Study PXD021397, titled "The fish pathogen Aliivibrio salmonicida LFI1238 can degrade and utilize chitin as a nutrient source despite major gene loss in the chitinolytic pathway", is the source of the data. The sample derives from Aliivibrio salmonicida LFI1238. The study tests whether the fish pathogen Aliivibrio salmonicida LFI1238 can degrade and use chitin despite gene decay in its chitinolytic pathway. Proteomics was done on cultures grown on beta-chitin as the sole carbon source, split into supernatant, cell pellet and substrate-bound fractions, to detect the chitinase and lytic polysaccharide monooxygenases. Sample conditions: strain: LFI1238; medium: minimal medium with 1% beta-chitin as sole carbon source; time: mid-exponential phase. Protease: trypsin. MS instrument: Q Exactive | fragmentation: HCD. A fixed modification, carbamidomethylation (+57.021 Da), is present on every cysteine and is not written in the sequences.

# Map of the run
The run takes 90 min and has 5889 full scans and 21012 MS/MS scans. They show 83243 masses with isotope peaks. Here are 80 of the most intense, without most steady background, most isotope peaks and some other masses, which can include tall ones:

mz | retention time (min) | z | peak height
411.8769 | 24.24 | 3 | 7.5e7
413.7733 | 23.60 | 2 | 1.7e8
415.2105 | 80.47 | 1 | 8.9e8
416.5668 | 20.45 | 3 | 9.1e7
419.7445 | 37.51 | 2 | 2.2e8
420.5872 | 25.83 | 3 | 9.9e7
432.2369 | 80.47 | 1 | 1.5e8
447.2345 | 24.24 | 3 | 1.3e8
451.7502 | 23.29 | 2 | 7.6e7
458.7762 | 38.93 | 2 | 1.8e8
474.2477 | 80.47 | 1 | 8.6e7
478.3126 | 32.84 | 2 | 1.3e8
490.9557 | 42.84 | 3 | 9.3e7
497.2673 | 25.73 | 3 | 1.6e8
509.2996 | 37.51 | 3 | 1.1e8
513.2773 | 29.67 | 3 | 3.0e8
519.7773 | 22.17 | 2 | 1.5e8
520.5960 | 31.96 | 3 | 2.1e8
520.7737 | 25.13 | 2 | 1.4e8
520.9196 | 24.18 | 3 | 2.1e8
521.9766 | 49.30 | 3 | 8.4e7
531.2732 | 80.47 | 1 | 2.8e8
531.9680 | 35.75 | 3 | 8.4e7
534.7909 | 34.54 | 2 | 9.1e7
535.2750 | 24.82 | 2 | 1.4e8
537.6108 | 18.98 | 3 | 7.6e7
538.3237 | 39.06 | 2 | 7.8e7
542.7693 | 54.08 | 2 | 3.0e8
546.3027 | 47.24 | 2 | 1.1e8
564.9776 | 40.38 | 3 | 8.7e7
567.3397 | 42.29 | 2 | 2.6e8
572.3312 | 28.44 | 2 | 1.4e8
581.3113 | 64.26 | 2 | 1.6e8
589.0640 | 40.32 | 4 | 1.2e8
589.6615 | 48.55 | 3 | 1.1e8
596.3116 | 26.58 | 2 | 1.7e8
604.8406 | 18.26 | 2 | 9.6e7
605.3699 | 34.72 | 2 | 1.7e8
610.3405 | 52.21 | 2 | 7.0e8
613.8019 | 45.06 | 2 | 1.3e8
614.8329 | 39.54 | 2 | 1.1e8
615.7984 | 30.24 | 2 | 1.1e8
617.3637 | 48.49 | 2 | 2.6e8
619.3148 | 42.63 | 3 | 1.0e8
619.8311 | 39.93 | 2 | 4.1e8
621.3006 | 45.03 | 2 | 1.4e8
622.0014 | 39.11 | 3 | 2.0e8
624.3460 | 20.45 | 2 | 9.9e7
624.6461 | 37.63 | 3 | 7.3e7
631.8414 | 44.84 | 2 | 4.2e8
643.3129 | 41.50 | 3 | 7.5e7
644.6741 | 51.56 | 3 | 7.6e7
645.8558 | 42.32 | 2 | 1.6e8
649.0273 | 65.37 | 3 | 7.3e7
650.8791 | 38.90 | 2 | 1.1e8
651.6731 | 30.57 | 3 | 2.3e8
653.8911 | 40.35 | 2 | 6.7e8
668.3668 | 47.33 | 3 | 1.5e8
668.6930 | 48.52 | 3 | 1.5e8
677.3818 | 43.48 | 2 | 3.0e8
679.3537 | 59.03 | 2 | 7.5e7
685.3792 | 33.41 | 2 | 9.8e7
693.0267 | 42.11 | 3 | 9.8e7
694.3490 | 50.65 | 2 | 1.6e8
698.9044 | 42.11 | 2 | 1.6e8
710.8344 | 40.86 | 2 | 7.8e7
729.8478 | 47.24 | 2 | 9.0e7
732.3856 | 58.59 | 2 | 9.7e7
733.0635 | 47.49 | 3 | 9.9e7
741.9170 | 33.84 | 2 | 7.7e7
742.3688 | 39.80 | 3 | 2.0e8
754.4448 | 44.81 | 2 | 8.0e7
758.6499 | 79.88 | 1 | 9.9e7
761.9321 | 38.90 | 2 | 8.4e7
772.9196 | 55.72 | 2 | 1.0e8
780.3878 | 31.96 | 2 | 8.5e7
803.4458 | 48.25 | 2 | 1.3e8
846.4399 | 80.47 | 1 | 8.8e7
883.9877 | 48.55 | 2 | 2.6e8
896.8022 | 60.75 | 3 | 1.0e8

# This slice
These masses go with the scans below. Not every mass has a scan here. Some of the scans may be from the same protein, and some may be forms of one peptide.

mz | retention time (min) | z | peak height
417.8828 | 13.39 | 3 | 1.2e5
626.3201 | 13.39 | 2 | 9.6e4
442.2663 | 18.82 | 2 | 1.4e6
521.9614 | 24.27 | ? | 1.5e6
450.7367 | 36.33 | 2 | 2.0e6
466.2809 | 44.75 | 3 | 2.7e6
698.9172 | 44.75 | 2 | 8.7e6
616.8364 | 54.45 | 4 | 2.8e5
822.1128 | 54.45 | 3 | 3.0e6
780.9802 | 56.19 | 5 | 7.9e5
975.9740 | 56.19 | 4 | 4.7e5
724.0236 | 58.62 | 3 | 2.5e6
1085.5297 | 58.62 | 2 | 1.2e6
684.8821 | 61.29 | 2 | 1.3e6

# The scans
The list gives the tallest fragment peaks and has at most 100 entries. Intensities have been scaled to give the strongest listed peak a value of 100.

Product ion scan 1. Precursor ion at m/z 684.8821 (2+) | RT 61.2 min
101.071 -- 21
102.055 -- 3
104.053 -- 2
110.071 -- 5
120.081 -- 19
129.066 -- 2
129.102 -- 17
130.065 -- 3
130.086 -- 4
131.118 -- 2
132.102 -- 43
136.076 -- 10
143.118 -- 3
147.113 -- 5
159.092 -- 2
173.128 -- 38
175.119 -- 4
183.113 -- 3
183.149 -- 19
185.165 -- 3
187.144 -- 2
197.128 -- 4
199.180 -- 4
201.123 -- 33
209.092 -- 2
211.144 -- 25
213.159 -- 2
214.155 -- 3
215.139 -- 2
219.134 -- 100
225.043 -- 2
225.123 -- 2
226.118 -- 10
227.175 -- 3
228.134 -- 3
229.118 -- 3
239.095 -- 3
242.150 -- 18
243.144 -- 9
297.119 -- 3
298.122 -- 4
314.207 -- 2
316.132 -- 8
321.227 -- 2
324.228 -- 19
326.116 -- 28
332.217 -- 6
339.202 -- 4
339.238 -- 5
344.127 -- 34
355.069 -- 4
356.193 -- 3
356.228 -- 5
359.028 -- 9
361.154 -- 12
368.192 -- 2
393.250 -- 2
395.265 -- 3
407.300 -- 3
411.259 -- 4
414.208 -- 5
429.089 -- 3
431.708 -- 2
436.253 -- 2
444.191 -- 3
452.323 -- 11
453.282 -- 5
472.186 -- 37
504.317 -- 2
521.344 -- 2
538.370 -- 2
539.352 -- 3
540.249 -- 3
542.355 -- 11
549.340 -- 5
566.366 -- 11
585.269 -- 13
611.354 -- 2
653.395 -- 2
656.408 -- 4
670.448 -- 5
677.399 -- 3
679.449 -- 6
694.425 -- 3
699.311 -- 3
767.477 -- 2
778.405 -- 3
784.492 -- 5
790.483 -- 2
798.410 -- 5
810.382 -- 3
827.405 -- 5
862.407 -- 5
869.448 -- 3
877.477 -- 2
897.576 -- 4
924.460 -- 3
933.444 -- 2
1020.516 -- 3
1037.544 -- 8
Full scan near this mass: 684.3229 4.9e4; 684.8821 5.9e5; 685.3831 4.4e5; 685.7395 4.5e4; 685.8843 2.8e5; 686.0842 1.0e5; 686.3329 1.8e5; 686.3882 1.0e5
Candidate sequences: unidentified

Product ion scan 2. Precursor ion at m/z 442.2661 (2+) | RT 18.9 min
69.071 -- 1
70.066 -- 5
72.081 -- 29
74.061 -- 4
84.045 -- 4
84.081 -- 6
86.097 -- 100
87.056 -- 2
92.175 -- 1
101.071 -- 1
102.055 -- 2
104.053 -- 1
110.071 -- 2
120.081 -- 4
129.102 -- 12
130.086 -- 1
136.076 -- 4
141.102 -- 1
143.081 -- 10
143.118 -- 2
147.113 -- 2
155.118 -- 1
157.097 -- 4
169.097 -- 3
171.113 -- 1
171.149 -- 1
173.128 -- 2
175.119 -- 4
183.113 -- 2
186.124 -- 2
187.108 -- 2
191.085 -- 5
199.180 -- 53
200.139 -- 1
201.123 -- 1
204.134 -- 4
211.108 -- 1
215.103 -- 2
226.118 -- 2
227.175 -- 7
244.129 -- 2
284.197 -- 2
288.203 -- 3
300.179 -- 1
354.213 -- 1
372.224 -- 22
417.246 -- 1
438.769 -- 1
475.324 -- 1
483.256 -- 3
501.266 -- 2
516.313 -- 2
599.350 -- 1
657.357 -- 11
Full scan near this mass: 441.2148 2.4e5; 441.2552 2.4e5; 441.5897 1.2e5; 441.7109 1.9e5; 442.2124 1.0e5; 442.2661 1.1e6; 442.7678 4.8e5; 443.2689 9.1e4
Candidate sequences:
1. LIGVEPAGK	0.99
From: Tryptophan synthase beta chain (trpB, B6EJA3)
Marked peaks:
70.066	immonium P
72.081	immonium V
84.045	immonium E-H2O
84.081	immonium K-NH3
86.097	immonium L/I
102.055	immonium E
129.102	y1-H2O
130.086	y1-NH3
141.102	int PA-CO
143.118	int IG-CO
147.113	y1
157.097	int GV
169.097	int PA
171.113	int IG
186.124	y2-H2O
187.108	y2-NH3
199.180	a2
204.134	y2
226.118	int PAG
227.175	b2
284.197	b3
354.213	y4-H2O
372.224	y4
483.256	y5-H2O
501.266	y5
657.357	y7

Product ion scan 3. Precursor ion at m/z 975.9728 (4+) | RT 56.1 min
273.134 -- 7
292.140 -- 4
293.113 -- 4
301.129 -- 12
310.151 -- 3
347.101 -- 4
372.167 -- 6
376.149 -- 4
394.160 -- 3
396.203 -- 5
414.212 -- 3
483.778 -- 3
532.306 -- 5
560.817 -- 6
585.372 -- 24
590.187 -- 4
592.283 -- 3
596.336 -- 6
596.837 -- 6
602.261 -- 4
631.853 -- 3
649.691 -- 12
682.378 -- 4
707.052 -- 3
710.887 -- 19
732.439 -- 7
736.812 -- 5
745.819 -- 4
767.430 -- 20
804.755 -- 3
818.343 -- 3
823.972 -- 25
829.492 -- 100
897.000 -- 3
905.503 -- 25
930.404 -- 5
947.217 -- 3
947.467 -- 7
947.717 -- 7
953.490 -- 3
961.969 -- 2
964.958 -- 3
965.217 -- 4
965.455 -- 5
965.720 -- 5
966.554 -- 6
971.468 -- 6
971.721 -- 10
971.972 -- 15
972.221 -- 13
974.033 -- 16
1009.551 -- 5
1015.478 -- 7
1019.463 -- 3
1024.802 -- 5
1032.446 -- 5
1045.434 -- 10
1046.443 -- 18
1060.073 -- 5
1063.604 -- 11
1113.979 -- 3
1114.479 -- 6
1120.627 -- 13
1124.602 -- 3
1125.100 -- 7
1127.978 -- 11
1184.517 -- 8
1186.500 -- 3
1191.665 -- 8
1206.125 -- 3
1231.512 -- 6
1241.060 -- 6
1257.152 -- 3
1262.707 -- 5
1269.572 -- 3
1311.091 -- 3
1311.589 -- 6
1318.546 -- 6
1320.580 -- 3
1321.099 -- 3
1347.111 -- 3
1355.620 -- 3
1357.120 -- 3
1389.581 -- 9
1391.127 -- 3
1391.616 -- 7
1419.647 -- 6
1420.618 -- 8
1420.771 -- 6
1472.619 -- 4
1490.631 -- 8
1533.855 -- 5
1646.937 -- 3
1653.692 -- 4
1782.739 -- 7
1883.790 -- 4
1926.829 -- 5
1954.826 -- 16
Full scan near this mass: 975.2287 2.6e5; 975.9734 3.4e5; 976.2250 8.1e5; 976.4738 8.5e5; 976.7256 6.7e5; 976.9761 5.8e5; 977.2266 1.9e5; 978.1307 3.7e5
Candidate sequences:
1. DACNEALRDWSATYETAHYLLGTAAGPHPFPTIVR	0.99
From: Tryptophan synthase beta chain (trpB, B6EJA3)
Marked peaks:
273.134	int HY-CO
292.140	int GPH
293.113	int YE
301.129	int HY
310.151	int TAH
347.101	b3
372.167	int AHY
376.149	int TYE-H2O
394.160	int TYE
414.212	int HYL
483.778	y8^2
532.306	y9^2
560.817	y10^2
585.372	y5
590.187	b5
596.336	y11^2
596.837	y11^2+i
631.853	y12^2
649.691	y18^3
682.378	y13^2
707.052	y20^3
710.887	y14^2
732.439	y6
736.812	b13-H2O^2
745.819	b13^2
767.430	y15^2
818.343	b14-H2O^2
823.972	y16^2
829.492	y7
905.503	y17^2
930.404	b8
947.217	y34^4
947.467	y34^4+i
947.717	y34^4+2i
966.554	y8
971.468	precursor-H2O^4
971.721	precursor-NH3^4
971.972	precursor-NH3^4+i
972.221	precursor-NH3^4+2i
974.033	y18^2
1009.551	y19^2
1024.802	b28^3
1045.434	b9
1046.443	b18^2
1060.073	y20^2
1063.604	y9
1120.627	y10
1124.602	y21^2
1125.100	y21^2+i
1127.978	b19^2
1184.517	b20^2
1191.665	y11
1206.125	y22^2
1231.512	b10
1241.060	b21^2
1262.707	y12
1269.572	b22^2
1311.091	b23-H2O^2
1311.589	b23-NH3^2
1318.546	b11
1347.111	b24-NH3^2
1355.620	b24^2
1389.581	b12
1391.127	b25^2
1419.647	b26^2
1420.771	y14
1472.619	b13-H2O
1490.631	b13
1533.855	y15
1646.937	y16
1653.692	b14
1782.739	b15
1883.790	b16
1926.829	a17
1954.826	b17

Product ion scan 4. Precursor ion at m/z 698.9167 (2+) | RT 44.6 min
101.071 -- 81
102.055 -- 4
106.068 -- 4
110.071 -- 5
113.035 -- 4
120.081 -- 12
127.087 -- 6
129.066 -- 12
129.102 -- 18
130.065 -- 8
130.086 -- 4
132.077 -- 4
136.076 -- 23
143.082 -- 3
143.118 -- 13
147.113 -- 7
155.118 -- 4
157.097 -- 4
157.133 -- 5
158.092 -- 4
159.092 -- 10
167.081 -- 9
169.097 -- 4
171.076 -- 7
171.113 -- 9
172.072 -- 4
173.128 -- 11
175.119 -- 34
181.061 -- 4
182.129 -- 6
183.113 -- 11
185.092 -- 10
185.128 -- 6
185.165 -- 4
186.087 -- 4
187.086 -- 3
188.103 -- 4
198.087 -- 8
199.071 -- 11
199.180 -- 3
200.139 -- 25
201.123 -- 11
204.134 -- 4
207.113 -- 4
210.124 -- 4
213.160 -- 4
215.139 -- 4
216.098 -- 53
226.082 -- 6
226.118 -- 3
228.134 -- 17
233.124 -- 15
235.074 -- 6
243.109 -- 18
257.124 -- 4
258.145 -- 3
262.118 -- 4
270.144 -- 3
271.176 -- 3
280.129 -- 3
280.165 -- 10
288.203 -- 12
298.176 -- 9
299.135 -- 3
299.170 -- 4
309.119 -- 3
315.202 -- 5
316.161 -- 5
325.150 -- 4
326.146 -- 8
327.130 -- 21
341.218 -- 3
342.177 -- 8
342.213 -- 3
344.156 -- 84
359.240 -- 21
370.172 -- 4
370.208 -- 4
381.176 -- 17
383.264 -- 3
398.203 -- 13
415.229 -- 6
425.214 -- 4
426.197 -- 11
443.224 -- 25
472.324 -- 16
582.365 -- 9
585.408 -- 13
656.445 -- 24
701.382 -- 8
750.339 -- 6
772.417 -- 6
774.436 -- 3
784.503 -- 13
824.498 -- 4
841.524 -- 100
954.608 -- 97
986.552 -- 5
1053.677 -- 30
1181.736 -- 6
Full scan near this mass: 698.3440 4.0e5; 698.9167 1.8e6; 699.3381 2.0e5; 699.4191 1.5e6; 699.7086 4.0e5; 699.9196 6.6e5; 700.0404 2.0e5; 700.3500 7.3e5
Candidate sequences:
1. TNQVLGQALLALR	0.99
From: Tryptophan synthase beta chain (trpB, B6EJA3)
Marked peaks:
101.071	immonium Q
143.118	int LG-CO
157.133	int AL-CO
158.092	y1-NH3
171.113	int LG
175.119	y1
185.128	int AL
185.165	int VL-CO
186.087	int GQ
188.103	a2
198.087	b2-H2O
199.071	b2-NH3
200.139	int QV-CO
213.160	int VL
216.098	b2
228.134	int QV
243.109	int NQ
257.124	int GQA
271.176	y2-NH3
288.203	y2
299.170	int LGQ
316.161	a3
326.146	b3-H2O
327.130	b3-NH3
341.218	int QVL
342.177	int NQV
342.213	y3-NH3
344.156	b3
359.240	y3
370.208	int LGQA
415.229	a4
425.214	b4-H2O
426.197	b4-NH3
443.224	b4
472.324	y4
585.408	y5
656.445	y6
784.503	y7
824.498	y8-NH3
841.524	y8
954.608	y9
1053.677	y10
1181.736	y11

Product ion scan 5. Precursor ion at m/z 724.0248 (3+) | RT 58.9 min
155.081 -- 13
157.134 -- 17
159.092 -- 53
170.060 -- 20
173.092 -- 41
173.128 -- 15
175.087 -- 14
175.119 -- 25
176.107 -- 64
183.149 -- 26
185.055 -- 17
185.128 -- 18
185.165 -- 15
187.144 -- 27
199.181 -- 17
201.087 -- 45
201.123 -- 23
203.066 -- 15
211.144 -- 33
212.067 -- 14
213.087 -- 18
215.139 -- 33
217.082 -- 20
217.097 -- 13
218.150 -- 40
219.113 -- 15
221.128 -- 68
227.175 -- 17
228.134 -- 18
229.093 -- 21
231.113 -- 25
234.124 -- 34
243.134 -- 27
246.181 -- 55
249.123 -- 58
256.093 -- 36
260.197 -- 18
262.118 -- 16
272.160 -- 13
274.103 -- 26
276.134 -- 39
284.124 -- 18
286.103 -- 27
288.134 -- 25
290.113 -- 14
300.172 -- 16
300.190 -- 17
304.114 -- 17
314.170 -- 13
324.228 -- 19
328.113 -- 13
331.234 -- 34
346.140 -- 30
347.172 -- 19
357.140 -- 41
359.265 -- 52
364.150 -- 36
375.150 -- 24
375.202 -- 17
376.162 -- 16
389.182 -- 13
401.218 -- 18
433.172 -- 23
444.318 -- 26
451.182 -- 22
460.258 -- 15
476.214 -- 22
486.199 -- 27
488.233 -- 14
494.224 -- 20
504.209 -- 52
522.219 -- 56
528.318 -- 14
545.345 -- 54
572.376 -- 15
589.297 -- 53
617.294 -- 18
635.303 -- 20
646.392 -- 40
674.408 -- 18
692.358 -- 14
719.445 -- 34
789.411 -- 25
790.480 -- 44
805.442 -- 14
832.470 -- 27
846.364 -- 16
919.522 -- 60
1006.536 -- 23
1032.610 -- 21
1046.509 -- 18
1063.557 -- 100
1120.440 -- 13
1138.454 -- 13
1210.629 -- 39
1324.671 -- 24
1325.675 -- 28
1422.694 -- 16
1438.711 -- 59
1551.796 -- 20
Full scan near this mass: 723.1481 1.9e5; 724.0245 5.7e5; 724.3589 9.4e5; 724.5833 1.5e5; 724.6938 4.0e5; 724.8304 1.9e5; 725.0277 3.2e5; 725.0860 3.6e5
Candidate sequences:
1. AEYGSVTDDEALEAFQILAK	0.98
From: Tryptophan synthase beta chain (trpB, B6EJA3)
Marked peaks:
173.092	a2
201.087	b2
201.123	y2-NH3
218.150	y2
331.234	y3
346.140	b3-H2O
364.150	b3
444.318	y4
572.376	y5
719.445	y6
790.480	y7
919.522	y8
1032.610	y9
1120.440	b11-H2O
1138.454	b11

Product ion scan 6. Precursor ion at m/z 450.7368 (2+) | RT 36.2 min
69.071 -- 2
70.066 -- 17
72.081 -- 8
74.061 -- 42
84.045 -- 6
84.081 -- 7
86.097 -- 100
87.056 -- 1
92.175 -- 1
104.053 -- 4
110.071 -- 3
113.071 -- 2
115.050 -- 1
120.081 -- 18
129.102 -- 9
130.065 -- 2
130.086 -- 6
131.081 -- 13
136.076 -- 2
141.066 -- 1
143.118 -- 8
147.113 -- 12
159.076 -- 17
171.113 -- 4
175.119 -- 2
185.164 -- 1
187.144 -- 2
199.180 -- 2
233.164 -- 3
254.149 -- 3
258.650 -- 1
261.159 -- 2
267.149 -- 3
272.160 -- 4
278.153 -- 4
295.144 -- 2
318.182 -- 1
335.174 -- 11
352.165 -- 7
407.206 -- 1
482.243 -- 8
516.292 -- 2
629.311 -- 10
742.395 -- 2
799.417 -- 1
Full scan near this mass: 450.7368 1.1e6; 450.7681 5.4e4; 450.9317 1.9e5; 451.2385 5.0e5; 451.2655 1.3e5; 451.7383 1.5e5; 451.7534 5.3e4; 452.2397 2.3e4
Candidate sequences:
1. TGIFFGMK	0.99
From: Tryptophan synthase beta chain (trpB, B6EJA3)
Marked peaks:
74.061	a1
84.081	immonium K-NH3
86.097	immonium L/I
104.053	immonium M
120.081	immonium F
129.102	y1-H2O
130.086	y1-NH3
131.081	a2
141.066	b2-H2O
143.118	int GI-CO
147.113	y1
159.076	b2
171.113	int GI
233.164	int IF-CO
254.149	b3-H2O
261.159	int IF
267.149	int FF-CO
272.160	b3
278.153	y2
295.144	int FF
318.182	int GIF
335.174	y3
352.165	int FFG
482.243	y4
629.311	y5
742.395	y6
799.417	y7

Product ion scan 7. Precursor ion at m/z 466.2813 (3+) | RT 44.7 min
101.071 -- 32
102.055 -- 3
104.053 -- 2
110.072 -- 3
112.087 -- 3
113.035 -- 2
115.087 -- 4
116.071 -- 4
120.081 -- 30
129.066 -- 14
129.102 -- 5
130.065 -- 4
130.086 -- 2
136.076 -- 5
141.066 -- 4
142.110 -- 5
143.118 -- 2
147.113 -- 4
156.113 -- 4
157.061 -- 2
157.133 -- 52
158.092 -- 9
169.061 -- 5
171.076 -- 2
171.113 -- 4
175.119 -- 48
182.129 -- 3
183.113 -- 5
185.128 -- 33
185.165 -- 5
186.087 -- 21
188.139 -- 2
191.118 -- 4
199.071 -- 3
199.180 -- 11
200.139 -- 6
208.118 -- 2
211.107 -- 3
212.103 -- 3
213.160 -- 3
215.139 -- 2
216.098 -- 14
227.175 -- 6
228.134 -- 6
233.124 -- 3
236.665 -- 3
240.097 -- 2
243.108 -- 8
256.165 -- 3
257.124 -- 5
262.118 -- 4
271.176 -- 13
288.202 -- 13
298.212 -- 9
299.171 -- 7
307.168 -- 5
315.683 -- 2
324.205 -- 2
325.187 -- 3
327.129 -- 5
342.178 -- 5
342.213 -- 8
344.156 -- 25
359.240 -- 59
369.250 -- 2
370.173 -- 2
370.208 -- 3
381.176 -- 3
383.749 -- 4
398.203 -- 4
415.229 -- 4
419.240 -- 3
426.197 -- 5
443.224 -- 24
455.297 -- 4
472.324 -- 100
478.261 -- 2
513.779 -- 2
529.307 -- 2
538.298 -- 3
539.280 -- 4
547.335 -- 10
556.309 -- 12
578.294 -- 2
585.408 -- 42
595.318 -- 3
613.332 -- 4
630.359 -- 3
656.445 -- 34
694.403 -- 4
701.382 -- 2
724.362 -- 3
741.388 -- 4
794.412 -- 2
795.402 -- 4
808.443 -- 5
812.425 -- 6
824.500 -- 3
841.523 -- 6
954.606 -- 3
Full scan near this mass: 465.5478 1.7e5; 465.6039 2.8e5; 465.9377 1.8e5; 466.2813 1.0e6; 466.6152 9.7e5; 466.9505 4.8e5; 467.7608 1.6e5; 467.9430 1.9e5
Same neutral mass as scan 4, at another charge and at about the same time. Recurring here: scan 4's y1, y2, y3, y4, y5, y6, y8 and y9.
Candidate sequences:
1. TNQVLGQALLALR	0.99
From: Tryptophan synthase beta chain (trpB, B6EJA3)
Marked peaks:
101.071	immonium Q
112.087	immonium R-NH3
143.118	int LG-CO
157.133	int AL-CO
158.092	y1-NH3
171.113	int LG
175.119	y1
185.128	int AL
185.165	int VL-CO
186.087	int GQ
199.071	b2-NH3
199.180	int LL-CO
200.139	int QV-CO
213.160	int VL
216.098	b2
227.175	int LL
228.134	int QV
236.665	y4^2
243.108	int NQ
257.124	int GQA
271.176	y2-NH3
288.202	y2
298.212	int ALL
299.171	int LGQ
327.129	b3-NH3
342.178	int NQV
342.213	y3-NH3
344.156	b3
359.240	y3
369.250	int ALLA
370.208	int LGQA
415.229	a4
426.197	b4-NH3
443.224	b4
455.297	y4-NH3
472.324	y4
538.298	b5-H2O
539.280	b5-NH3
556.309	b5
585.408	y5
595.318	b6-H2O
613.332	b6
656.445	y6
724.362	b7-NH3
741.388	b7
794.412	b8-H2O
795.402	b8-NH3
812.425	b8
824.500	y8-NH3
841.523	y8
954.606	y9

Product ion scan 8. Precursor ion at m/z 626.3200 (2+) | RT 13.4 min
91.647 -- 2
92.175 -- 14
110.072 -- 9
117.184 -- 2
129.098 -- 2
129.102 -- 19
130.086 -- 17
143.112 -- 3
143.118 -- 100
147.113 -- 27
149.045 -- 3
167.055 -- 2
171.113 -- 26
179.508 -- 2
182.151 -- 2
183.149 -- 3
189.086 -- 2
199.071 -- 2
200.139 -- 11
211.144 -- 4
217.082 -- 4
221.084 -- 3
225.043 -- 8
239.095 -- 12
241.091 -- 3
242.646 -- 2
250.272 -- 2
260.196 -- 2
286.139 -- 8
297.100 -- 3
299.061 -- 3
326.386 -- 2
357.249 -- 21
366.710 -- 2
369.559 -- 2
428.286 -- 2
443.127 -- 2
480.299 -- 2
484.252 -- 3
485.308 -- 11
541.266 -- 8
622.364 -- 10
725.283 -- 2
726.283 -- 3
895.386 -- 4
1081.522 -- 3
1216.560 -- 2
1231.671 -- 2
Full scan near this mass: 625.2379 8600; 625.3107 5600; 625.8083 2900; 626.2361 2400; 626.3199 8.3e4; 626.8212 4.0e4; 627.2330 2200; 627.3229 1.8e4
Candidate sequences:
1. GIDTDQHGAPLK	0.99
From: Tryptophan synthase beta chain (trpB, B6EJA3)
Marked peaks:
110.072	immonium H
129.102	y1-H2O
130.086	y1-NH3
143.118	a2
147.113	y1
171.113	b2
183.149	int PL-CO
189.086	int DT-CO
199.071	int DT-H2O
211.144	int PL
217.082	int DT
260.196	y2
286.139	b3
357.249	y3
428.286	y4
485.308	y5
541.266	y10^2
622.364	y6
895.386	b9
1081.522	y10

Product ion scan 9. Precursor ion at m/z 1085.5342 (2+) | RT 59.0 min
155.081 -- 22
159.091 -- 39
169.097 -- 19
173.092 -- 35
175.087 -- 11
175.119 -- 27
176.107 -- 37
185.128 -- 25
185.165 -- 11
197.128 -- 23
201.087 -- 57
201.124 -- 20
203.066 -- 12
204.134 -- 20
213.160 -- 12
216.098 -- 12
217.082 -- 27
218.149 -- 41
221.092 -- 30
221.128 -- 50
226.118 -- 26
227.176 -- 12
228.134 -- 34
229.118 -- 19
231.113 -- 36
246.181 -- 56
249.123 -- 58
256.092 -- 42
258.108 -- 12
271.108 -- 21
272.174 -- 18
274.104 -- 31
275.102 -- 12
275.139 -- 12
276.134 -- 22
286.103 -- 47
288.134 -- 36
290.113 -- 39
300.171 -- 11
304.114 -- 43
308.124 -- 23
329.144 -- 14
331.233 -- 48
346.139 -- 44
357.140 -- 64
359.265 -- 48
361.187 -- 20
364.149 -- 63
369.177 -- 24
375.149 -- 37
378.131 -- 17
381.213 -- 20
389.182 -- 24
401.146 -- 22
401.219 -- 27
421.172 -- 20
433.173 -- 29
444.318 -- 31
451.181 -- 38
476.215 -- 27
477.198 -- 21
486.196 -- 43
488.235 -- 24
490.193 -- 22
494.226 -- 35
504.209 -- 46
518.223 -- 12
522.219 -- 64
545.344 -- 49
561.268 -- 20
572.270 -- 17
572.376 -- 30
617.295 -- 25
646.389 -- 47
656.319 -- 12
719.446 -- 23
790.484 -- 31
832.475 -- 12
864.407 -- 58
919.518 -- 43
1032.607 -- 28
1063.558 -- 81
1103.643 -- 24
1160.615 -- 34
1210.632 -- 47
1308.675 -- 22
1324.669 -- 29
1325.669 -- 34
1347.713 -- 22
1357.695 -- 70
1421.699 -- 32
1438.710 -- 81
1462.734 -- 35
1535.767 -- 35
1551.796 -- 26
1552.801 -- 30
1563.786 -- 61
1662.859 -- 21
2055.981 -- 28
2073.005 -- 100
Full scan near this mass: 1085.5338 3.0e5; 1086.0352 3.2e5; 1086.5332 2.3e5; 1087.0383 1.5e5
The same neutral mass as scan 5, at another charge and at about the same time. Shared peaks include that scan's y2, y3, y4, y5, y6, y7, y8 and y9.
Candidate sequences:
1. AEYGSVTDDEALEAFQILAK	0.99
From: Tryptophan synthase beta chain (trpB, B6EJA3)
Marked peaks:
173.092	a2
201.087	b2
201.124	y2-NH3
218.149	y2
290.113	int YGS-H2O
308.124	int YGS
331.233	y3
346.139	b3-H2O
364.149	b3
421.172	b4
444.318	y4
476.215	int EAFQ
490.193	b5-H2O
572.376	y5
719.446	y6
790.484	y7
919.518	y8
1032.607	y9
1103.643	y10
1347.713	y12
1462.734	y13
1563.786	y14
1662.859	y15

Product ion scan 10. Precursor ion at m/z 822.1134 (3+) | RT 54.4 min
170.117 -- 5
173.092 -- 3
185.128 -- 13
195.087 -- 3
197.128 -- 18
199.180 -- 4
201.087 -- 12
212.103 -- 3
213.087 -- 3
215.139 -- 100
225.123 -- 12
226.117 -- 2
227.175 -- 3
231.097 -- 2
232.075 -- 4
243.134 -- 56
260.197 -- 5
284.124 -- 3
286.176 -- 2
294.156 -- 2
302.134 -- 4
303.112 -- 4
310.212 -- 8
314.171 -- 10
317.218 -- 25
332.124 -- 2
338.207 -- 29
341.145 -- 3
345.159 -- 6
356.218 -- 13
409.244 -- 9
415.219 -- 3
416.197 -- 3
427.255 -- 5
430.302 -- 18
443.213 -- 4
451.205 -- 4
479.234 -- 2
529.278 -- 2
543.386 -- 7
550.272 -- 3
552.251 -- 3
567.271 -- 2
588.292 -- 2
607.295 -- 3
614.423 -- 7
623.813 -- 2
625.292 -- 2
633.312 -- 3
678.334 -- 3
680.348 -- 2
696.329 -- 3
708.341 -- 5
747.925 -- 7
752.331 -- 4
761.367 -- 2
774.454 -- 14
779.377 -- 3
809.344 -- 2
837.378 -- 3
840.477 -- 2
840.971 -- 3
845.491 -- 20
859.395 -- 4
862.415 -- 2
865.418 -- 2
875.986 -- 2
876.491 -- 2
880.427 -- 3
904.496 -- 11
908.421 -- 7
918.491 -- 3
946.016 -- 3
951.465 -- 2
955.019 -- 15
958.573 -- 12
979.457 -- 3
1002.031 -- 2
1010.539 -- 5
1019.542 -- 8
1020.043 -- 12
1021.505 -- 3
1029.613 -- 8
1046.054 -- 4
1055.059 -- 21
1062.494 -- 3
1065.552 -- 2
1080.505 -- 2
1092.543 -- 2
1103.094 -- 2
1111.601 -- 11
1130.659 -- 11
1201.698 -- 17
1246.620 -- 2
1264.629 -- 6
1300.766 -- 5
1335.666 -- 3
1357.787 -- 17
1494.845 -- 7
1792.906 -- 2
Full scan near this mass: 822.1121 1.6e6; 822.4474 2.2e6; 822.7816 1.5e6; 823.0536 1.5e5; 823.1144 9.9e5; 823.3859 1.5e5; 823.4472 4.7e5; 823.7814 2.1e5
Candidate sequences:
1. EIIAETGAGQHGVATALACALLGLK	0.99
From: Tryptophan synthase beta chain (trpB, B6EJA3)
Marked peaks:
173.092	int AT
185.128	int IA
195.087	int HG
199.180	int II-CO
201.087	int AE
213.087	int ET-H2O
215.139	a2
225.123	b2-H2O
227.175	int II
231.097	int ET
232.075	int AC
243.134	b2
260.197	y2
284.124	int AET-H2O
286.176	int TAL
294.156	int HGV
302.134	int AET
303.112	int ACA
314.171	int IAE
317.218	y3
338.207	b3-H2O
345.159	int LAC
356.218	b3
409.244	b4-H2O
415.219	int IAET
416.197	int ALAC
427.255	b4
430.302	y4
543.386	y5
614.423	y6
747.925	y15^2
774.454	y7
845.491	y8
875.986	y18^2
876.491	y18^2+i
904.496	y19^2
946.016	y20-H2O^2
955.019	y20^2
958.573	y9
1010.539	y21-H2O^2
1019.542	y21^2
1020.043	y21^2+i
1029.613	y10
1046.054	y22-H2O^2
1055.059	y22^2
1065.552	b22-H2O^2
1103.094	y23-NH3^2
1111.601	y23^2
1130.659	y11
1201.698	y12
1300.766	y13
1357.787	y14
1494.845	y15

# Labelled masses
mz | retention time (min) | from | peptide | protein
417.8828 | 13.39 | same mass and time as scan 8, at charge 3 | GIDTDQHGAPLK | trpB
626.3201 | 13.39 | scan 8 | GIDTDQHGAPLK | trpB
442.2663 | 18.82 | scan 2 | LIGVEPAGK | trpB
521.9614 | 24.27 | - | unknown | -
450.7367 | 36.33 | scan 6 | TGIFFGMK | trpB
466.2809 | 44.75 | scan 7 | TNQVLGQALLALR | trpB
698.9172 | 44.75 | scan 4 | TNQVLGQALLALR | trpB
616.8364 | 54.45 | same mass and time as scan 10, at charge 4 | EIIAETGAGQHGVATALACALLGLK | trpB
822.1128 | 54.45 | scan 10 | EIIAETGAGQHGVATALACALLGLK | trpB
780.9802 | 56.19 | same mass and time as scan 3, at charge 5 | DACNEALRDWSATYETAHYLLGTAAGPHPFPTIVR | trpB
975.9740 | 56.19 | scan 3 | DACNEALRDWSATYETAHYLLGTAAGPHPFPTIVR | trpB
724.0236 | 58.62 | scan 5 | AEYGSVTDDEALEAFQILAK | trpB
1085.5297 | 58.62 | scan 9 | AEYGSVTDDEALEAFQILAK | trpB
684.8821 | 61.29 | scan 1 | unknown | -

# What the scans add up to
- Scans 2, 3, 4, 5, 6, 7, 8, 9 and 10: 7 peptides of Tryptophan synthase beta chain (trpB, B6EJA3). These scans cover residues 87-99, 104-128, 167-201, 251-271, 275-282 and 321-340 of its 396 residues.